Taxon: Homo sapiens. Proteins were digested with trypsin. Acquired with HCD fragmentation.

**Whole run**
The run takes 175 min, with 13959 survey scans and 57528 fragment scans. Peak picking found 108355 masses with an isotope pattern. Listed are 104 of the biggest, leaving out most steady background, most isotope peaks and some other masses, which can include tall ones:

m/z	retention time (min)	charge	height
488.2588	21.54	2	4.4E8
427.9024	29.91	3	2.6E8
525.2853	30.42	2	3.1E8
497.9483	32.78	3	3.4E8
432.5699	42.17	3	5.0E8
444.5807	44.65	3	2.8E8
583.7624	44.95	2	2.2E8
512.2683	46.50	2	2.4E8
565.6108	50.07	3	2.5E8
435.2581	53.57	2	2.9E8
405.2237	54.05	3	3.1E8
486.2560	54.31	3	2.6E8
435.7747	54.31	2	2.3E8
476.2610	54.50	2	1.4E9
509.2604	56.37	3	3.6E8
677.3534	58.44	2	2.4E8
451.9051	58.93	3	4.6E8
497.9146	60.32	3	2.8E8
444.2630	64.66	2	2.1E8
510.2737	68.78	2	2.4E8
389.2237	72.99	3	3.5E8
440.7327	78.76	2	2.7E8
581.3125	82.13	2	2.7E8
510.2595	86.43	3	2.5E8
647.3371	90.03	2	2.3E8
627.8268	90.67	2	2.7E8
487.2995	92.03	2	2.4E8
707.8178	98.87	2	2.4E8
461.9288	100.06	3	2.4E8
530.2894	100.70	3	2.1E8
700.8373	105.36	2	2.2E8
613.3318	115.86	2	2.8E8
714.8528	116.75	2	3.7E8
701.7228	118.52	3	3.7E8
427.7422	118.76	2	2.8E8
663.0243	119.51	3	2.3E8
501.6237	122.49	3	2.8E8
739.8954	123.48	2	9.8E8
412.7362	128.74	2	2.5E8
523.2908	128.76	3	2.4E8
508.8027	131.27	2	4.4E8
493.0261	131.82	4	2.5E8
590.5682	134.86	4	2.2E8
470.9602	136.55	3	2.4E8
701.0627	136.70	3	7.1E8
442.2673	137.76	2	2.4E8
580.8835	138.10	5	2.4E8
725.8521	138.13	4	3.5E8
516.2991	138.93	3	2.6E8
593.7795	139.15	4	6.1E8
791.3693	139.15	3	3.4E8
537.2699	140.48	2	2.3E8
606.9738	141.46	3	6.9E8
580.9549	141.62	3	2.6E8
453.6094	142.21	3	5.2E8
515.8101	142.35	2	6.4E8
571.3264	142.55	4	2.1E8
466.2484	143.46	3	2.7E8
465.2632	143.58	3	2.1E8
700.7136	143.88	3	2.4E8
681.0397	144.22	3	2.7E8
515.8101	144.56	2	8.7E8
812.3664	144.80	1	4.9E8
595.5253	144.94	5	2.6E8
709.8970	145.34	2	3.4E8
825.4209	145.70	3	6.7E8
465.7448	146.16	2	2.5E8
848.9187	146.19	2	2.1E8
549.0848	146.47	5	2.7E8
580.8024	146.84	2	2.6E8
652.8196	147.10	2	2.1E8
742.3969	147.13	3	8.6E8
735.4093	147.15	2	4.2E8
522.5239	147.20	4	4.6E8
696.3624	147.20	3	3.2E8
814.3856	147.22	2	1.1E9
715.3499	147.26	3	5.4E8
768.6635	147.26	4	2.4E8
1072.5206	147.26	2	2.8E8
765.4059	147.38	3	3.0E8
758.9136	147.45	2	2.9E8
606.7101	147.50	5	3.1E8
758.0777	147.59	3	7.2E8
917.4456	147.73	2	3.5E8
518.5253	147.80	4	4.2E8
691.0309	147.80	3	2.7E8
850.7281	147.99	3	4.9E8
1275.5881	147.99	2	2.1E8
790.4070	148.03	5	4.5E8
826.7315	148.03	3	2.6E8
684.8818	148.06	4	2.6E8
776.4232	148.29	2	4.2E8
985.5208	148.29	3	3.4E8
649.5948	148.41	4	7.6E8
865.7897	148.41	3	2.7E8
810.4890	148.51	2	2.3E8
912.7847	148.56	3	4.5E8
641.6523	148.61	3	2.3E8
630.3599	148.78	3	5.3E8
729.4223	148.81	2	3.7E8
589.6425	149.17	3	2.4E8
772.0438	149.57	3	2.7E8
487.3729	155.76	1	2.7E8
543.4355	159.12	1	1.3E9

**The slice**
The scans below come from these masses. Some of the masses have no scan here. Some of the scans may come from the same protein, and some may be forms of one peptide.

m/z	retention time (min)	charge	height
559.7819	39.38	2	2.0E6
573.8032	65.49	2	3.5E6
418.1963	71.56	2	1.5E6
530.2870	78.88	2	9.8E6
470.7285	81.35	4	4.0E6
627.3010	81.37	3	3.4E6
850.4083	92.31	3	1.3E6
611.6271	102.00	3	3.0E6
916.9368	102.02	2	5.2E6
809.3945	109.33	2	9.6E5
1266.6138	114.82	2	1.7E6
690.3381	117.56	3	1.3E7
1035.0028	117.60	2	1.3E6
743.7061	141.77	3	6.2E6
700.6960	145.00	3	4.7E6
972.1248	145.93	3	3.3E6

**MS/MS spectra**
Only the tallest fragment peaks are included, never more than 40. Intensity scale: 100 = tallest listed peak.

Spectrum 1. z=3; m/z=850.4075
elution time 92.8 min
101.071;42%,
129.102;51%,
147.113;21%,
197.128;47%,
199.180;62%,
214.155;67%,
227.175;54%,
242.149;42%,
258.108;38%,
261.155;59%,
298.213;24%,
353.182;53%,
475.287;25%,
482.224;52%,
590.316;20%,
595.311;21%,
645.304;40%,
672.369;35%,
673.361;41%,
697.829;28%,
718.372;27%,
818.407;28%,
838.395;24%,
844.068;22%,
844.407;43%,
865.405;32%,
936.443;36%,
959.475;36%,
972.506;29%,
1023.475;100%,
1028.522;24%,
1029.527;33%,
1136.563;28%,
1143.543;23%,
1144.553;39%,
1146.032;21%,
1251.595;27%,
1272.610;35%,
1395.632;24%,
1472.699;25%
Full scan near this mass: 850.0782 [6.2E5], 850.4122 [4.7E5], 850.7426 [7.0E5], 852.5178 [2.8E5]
What it could be: {"QLQELEDKQN(deam)ADISAM(ox)QDTINK": "55%", "QLQELEDKQNADISAM(ox)QDTINK via the M+1 peak": "25%", "QLQELEDKQ(deam)NADISAM(ox)QDTINK": "10%"}
Source protein: Neurofilament light polypeptide (NEFL, P07196)
Explained peaks (top candidate):
a1	101.07
y1-18	129.10
y1	147.11
a2	214.16
b2	242.15
int(QE)	258.11
y2	261.16
b3-17	353.18
y4	475.29
b4-17	482.22
y5	590.32
b5-17	595.31
y6	718.37
b7-18	838.40
p-18^3	844.41
y7	865.41
y8	936.44
y9-64	959.48
y9	1023.48
y10	1136.56
y11	1251.60
b12-18	1395.63

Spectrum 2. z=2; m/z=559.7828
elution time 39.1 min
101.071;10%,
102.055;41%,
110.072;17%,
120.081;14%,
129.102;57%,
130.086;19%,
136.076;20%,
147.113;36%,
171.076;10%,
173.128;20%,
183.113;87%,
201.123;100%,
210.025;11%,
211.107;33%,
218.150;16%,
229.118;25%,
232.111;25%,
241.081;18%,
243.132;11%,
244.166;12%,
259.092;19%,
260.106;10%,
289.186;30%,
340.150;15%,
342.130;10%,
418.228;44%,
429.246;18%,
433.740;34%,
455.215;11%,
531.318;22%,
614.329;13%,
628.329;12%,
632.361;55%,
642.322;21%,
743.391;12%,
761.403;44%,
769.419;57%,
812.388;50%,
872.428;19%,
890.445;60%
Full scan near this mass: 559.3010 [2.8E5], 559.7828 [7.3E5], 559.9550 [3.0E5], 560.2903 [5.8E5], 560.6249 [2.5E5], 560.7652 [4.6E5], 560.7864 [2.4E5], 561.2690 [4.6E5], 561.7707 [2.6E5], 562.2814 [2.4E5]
What it could be: {"EVEETIEAAK": "99%"}
Source protein: Neurofilament light polypeptide (NEFL, P07196)
Explained peaks:
a1	102.06
y1-18	129.10
y1-17	130.09
y1	147.11
a2	201.12
b2-18	211.11
y2	218.15
b2	229.12
int(EE-18)	241.08
int(IE)	243.13
int(EE)	259.09
y3	289.19
b3-18	340.15
y4	418.23
y5	531.32
y6	632.36
y7-18	743.39
y7	761.40
y8-18	872.43
y8	890.45

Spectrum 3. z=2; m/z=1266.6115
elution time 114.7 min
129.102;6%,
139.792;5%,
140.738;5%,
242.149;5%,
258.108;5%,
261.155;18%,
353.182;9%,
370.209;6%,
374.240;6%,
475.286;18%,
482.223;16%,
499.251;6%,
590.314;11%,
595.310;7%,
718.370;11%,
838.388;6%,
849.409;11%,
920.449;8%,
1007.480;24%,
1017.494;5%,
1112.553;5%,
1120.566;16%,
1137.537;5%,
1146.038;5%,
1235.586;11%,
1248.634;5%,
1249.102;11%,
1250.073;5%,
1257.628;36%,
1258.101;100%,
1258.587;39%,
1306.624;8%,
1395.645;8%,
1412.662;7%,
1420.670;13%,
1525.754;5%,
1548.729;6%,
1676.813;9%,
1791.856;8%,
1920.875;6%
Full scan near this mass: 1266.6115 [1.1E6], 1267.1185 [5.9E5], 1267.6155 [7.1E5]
What it could be: {"QLQELEDKQNADISAMQDTINK": "99%"}
Source protein: Neurofilament light polypeptide (NEFL, P07196)
Explained peaks:
y1-18	129.10
b2	242.15
int(QE)	258.11
y2	261.16
b3-17	353.18
b3	370.21
y3	374.24
y4	475.29
b4-17	482.22
b4	499.25
y5	590.31
b5-17	595.31
y6	718.37
b7-18	838.39
y7	849.41
y8	920.45
y9	1007.48
y18^2	1017.49
b9	1112.55
y10	1120.57
y20-17^2	1137.54
y20^2	1146.04
y11	1235.59
p-17^2	1258.10
y12	1306.62
b12-17	1395.65
b12	1412.66
y13	1420.67
b13	1525.75
y14	1548.73
y15	1676.81
y16	1791.86
y17	1920.88

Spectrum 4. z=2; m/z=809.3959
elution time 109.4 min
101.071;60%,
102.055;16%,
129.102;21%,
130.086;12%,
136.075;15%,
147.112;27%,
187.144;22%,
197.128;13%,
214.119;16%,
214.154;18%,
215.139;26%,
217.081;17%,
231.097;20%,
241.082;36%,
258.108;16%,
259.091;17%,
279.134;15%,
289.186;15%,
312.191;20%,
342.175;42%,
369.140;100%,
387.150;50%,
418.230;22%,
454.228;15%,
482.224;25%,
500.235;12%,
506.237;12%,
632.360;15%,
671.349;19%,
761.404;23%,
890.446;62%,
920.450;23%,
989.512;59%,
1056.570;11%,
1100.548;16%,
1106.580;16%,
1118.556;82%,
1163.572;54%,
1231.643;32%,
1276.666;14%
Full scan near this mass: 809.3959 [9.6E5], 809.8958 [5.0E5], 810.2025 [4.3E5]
Compared with scan 2, the neutral mass is about 499.23 Da heavier. The peaks in common include that scan's y1, y3, y4, y6, y7 and y8.
What it could be: {"EEQIEVEETIEAAK": "99%"}
Source protein: Neurofilament light polypeptide (NEFL, P07196)
Explained peaks:
Q immonium	101.07
a1	102.06
y1-18	129.10
y1-17	130.09
y1	147.11
int(TI-28)	187.14
int(TI-18)	197.13
int(TI)	215.14
a2	231.10
b2-18	241.08
int(EQ)	258.11
b2	259.09
y3	289.19
b3-18	369.14
b3	387.15
y4	418.23
b4-18	482.22
b4	500.24
y6	632.36
y12-18^2	671.35
y7	761.40
y8	890.45
y9	989.51
y10-18	1100.55
y10	1118.56
y11	1231.64

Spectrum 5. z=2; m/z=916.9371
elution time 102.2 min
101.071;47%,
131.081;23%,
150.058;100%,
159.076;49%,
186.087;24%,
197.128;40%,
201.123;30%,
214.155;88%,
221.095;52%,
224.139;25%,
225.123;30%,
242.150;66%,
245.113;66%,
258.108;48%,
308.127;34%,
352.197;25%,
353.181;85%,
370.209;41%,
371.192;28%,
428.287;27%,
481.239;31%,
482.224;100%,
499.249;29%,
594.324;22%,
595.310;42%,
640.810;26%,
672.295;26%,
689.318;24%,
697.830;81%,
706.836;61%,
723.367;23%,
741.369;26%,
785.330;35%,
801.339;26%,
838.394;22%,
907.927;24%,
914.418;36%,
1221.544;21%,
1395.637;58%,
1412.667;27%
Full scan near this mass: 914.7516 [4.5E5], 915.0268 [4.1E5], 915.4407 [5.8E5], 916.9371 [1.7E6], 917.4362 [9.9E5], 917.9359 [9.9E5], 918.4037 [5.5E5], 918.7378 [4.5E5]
Relative to scan 3, this peptide measures about 699.35 Da lighter. Shared peaks include scan 3's b2, b3, b4 and b12. Shifted by that mass: that scan's y7 to 150.06 (y1 here), y8 to 221.10 (y2 here), y9 to 308.13 (y3 here), y17 to 1221.54 (y11 here).
What it could be: {"QLQELEDKQNADISAM": "99%"}
Source protein: Neurofilament light polypeptide (NEFL, P07196)
Explained peaks:
a1	101.07
int(SA-28)	131.08
y1	150.06
int(SA)	159.08
int(NA)	186.09
int(IS)	201.12
a2	214.16
y2	221.10
b2-18	224.14
b2-17	225.12
b2	242.15
int(QE)	258.11
y3	308.13
b3-18	352.20
b3-17	353.18
b3	370.21
int(LQE)	371.19
b4-18	481.24
b4-17	482.22
b4	499.25
b5-18	594.32
b5-17	595.31
b11-17^2	640.81
b12-18^2	697.83
b12^2	706.84
b6-18	723.37
b6	741.37
b7-18	838.39
p-18^2	907.93
y11	1221.54
b12-17	1395.64
b12	1412.67

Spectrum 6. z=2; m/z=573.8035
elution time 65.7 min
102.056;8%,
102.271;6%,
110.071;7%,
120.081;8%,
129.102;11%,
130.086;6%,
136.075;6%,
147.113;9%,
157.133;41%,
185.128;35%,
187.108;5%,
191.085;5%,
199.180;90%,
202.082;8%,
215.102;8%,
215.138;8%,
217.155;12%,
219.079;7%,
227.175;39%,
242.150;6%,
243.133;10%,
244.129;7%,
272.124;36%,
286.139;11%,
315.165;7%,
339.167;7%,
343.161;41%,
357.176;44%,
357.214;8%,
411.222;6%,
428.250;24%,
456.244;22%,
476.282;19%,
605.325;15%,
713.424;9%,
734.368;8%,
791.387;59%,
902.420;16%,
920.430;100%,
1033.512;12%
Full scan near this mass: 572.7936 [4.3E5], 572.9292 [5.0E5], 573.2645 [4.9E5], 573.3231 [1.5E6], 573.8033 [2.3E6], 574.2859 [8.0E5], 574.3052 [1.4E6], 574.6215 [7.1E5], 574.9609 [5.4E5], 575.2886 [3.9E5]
What it could be: {"LLEGEETRLS": "99%"}
Source protein: Neurofilament light polypeptide (NEFL, P07196)
Explained peaks:
E immonium	102.06
a2	199.18
int(LE-28)	215.14
b2	227.18
int(LE)	243.13
y4	476.28
y5	605.33
y6	734.37
y7	791.39
y8-18	902.42
y8	920.43
y9	1033.51

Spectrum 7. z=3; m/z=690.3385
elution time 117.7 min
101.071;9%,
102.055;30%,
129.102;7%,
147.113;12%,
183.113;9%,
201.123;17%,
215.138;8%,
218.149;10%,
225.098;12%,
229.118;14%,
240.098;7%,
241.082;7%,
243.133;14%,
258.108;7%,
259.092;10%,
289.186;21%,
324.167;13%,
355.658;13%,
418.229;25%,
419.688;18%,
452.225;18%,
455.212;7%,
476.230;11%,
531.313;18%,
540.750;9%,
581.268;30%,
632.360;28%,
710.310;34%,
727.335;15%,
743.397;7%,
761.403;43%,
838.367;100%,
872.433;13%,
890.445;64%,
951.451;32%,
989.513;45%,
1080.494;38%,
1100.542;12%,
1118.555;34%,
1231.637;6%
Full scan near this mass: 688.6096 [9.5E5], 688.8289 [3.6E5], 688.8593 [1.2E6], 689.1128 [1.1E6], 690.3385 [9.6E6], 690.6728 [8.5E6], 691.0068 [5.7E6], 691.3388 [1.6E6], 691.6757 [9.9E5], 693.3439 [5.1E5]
Against scan 4, this peptide measures about 451.22 Da heavier. The peaks in common include scan 4's y3, y4, y6, y7, y8, y9, y10 and y11. Moved by the same mass: that scan's b2 to 710.31 (b6 here), b3 to 838.37 (b7 here), b4 to 951.45 (b8 here).
What it could be: {"SHVQEEQIEVEETIEAAK": "99%"}
Source protein: Neurofilament light polypeptide (NEFL, P07196)
Explained peaks:
Q immonium	101.07
E immonium	102.06
y1-18	129.10
y1	147.11
y2-17	201.12
int(TI)	215.14
y2	218.15
b2	225.10
int(EV)	229.12
int(QE-18)	240.10
int(EE-18)	241.08
int(IE)	243.13
int(QE)	258.11
int(EE)	259.09
y3	289.19
b3	324.17
b6^2	355.66
y4	418.23
b7^2	419.69
b4	452.23
b8^2	476.23
y5	531.31
b9^2	540.75
b5	581.27
y6	632.36
b6	710.31
y7-18	743.40
y7	761.40
b7	838.37
y8-18	872.43
y8	890.45
b8	951.45
y9	989.51
b9	1080.49
y10-18	1100.54
y10	1118.56
y11	1231.64

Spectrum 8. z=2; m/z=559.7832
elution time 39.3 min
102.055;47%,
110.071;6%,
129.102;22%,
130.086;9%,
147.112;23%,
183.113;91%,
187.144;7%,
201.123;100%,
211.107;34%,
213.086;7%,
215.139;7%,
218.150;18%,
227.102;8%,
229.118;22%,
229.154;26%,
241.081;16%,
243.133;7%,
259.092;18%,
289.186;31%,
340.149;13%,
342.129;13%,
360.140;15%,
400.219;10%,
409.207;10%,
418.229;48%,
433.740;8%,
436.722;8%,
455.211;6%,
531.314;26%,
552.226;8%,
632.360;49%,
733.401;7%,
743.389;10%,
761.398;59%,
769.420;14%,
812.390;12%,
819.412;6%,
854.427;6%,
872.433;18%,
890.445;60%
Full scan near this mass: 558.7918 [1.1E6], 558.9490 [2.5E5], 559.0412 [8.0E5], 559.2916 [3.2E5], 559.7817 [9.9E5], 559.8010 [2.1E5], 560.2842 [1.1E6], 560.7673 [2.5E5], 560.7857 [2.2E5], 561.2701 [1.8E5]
The same precursor as scan 2 and at about the same time. The peaks in common include scan 2's y1, y2, y3, y4, y5, y6, y7 and y8.
What it could be: {"EVEETIEAAK": "99%"}
Source protein: Neurofilament light polypeptide (NEFL, P07196)
Explained peaks:
a1	102.06
y1-18	129.10
y1-17	130.09
y1	147.11
int(TI-28)	187.14
a2	201.12
b2-18	211.11
int(TI)	215.14
y2	218.15
b2	229.12
int(EE-18)	241.08
int(IE)	243.13
int(EE)	259.09
y3	289.19
b3-18	340.15
int(EET-18)	342.13
int(EET)	360.14
y4-18	400.22
y4	418.23
y8-18^2	436.72
y5	531.31
y6	632.36
y7-18	743.39
y7	761.40
y8-18	872.43
y8	890.45

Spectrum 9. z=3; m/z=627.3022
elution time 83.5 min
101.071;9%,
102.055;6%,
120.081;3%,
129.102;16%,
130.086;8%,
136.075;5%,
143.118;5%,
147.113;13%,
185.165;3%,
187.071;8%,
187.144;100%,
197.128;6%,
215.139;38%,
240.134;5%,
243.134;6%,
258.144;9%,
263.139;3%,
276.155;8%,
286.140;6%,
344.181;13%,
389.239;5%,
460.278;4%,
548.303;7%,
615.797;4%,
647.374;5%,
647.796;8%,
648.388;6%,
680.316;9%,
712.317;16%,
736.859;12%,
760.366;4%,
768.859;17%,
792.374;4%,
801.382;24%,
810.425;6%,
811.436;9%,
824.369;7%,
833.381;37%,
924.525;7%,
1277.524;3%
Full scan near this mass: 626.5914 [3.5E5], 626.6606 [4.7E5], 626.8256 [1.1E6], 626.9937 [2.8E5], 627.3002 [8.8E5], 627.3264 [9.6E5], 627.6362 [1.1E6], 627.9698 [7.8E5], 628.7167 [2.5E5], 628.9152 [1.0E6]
What it could be: {"TLEIEAC(cam)RGM(ox)NEALEK": "99%"}
Source protein: Neurofilament light polypeptide (NEFL, P07196)
Explained peaks:
E immonium	102.06
y1-18	129.10
y1-17	130.09
y1	147.11
a2	187.14
b2-18	197.13
b2	215.14
int(LE)	243.13
y2-18	258.14
y2	276.16
b3	344.18
y3	389.24
y4	460.28
y11-64^2	615.80
y11^2	647.80
y12-64^2	680.32
y12^2	712.32
y13-64^2	736.86
y13^2	768.86
y14-64^2	801.38
y14-18^2	824.37
y14^2	833.38

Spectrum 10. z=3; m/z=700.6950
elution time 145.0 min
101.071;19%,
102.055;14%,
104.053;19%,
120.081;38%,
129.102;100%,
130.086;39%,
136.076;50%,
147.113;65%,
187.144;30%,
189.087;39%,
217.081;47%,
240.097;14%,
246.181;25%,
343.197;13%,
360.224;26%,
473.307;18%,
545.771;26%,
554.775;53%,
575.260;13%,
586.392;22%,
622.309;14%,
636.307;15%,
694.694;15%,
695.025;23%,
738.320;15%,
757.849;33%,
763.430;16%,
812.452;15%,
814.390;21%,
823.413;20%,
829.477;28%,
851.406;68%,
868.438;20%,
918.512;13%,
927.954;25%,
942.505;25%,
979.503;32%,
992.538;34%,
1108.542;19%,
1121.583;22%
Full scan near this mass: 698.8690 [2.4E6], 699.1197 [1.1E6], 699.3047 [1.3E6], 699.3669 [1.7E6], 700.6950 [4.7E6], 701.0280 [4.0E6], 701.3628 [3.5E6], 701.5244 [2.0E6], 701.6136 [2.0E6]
What it could be: {"SEMARYLKEYQDLLNVK": "99%"}
Source protein: Neurofilament light polypeptide (NEFL, P07196)
Explained peaks:
Q immonium	101.07
E immonium	102.06
M immonium	104.05
y1-18	129.10
y1-17	130.09
Y immonium	136.08
y1	147.11
a2	189.09
b2	217.08
y2	246.18
y3-17	343.20
y3	360.22
y4	473.31
b9-18^2	545.77
b9^2	554.78
b5	575.26
y5	586.39
b10^2	636.31
p-18^3	694.69
p-17^3	695.03
b6	738.32
b12^2	757.85
y7-17	812.45
b13^2	814.39
a7	823.41
y7	829.48
b7	851.41
b15^2	927.95
y15^2	942.51
b8	979.50
y8	992.54
b9	1108.54
y9	1121.58

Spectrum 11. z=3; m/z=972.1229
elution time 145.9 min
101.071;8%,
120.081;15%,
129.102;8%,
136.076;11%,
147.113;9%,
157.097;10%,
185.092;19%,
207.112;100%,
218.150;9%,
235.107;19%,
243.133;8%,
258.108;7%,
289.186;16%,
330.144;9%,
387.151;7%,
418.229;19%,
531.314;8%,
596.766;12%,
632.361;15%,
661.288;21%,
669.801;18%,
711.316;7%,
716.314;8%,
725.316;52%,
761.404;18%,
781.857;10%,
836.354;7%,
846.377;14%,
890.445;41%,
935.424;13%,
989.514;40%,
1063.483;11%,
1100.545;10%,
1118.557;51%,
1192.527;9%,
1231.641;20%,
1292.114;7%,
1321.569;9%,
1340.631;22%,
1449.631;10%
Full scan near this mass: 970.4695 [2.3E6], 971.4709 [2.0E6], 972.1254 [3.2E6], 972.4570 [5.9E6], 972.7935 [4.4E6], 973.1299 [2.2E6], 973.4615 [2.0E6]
Relative to scan 7, this peptide measures about 845.35 Da heavier. Shared peaks include that scan's y4, y5, y6, y7, y8, y9, y10 and y11.
What it could be: {"SFPSYYTSHVQEEQIEVEETIEAAK": "99%"}
Source protein: Neurofilament light polypeptide (NEFL, P07196)
Explained peaks:
Q immonium	101.07
F immonium	120.08
y1-18	129.10
Y immonium	136.08
y1	147.11
int(PS-28)	157.10
int(PS)	185.09
a2	207.11
y2	218.15
b2	235.11
int(IE)	243.13
int(QE)	258.11
y3	289.19
int(QEE)	387.15
y4	418.23
y5	531.31
y6	632.36
y7	761.40
y8	890.45
y9	989.51
y10-18	1100.55
y10	1118.56
b20^2	1192.53
y11	1231.64
y22^2	1292.11
y23^2	1340.63

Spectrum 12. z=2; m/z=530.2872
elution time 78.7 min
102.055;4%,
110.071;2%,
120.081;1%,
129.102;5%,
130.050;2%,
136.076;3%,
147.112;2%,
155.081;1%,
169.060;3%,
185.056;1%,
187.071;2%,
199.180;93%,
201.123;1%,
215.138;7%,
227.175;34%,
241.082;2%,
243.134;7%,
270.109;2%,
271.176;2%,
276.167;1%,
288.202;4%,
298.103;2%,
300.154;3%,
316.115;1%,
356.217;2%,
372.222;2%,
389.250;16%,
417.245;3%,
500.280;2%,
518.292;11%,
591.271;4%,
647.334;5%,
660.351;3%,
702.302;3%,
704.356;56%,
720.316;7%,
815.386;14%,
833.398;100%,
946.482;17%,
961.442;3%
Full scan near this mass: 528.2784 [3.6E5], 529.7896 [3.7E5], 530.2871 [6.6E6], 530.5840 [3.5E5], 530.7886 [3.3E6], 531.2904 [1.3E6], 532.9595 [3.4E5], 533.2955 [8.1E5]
Against scan 6, the neutral mass is about 87.03 Da lighter. Shared peaks include scan 6's b2. Moved by the same mass: that scan's y4 to 389.25 (y3 here), y5 to 518.29 (y4 here), y6 to 647.33 (y5 here), y7 to 704.36 (y6 here), y8 to 833.40 (y7 here).
What it could be: {"LLEGEETRL": "99%"}
Source protein: Neurofilament light polypeptide (NEFL, P07196)
Explained peaks:
E immonium	102.06
int(EG-18)	169.06
int(EG)	187.07
a2	199.18
int(LE-28)	215.14
b2	227.18
int(LE)	243.13
y2-17	271.18
y2	288.20
int(EGE-18)	298.10
int(LEG)	300.15
int(EGE)	316.12
b3	356.22
y3-17	372.22
y3	389.25
y4-18	500.28
y4	518.29
y5	647.33
y6	704.36
y7-18	815.39
y7	833.40
y8	946.48

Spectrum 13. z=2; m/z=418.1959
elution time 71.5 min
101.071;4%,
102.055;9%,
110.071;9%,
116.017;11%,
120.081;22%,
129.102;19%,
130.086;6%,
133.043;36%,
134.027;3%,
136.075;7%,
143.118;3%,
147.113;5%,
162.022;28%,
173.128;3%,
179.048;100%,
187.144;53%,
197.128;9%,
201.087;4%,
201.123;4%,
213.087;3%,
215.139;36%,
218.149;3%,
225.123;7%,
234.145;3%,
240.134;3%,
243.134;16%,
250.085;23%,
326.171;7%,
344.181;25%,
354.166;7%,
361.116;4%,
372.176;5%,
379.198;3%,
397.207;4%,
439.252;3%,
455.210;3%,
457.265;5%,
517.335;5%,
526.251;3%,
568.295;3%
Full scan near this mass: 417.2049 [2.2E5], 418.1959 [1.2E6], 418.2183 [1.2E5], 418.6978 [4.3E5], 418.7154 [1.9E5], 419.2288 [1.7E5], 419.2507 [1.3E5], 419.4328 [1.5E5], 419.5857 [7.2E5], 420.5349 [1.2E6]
What it could be: {"TLEIEAC(cam)": "99%"}
Source protein: Neurofilament light polypeptide (NEFL, P07196)
Explained peaks:
E immonium	102.06
C(cam) immonium	133.04
y1	179.05
a2	187.14
b2-18	197.13
int(EA)	201.09
b2	215.14
int(LE-18)	225.12
int(LE)	243.13
y2	250.09
b3-18	326.17
b3	344.18
int(EIE-18)	354.17
y3-18	361.12
int(EIE)	372.18
b4-18	439.25
b4	457.27
b5-18	568.30

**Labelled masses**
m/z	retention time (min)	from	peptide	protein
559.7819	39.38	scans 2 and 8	EVEETIEAAK	NEFL
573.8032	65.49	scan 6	LLEGEETRLS	NEFL
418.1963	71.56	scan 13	TLEIEAC(cam)	NEFL
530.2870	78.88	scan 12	LLEGEETRL	NEFL
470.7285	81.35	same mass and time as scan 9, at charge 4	TLEIEAC(cam)RGM(ox)NEALEK	NEFL
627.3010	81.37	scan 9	TLEIEAC(cam)RGM(ox)NEALEK	NEFL
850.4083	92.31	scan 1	QLQELEDKQN(deam)ADISAM(ox)QDTINK (modification uncertain)	NEFL
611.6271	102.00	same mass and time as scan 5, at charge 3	QLQELEDKQNADISAM	NEFL
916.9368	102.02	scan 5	QLQELEDKQNADISAM	NEFL
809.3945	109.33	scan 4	EEQIEVEETIEAAK	NEFL
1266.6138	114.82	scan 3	QLQELEDKQNADISAMQDTINK	NEFL
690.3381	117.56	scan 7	SHVQEEQIEVEETIEAAK	NEFL
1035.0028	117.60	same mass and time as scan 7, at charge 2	SHVQEEQIEVEETIEAAK	NEFL
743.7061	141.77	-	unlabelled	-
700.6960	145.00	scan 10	SEMARYLKEYQDLLNVK	NEFL
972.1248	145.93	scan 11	SFPSYYTSHVQEEQIEVEETIEAAK	NEFL

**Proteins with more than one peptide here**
- Scans 1, 2, 3, 4, 5, 6, 7, 8, 9, 10, 11, 12 and 13: 11 peptides of Neurofilament light polypeptide (NEFL, P07196). These scans cover residues 316-353, 363-379, 392-401 and 438-462 of its 543 residues.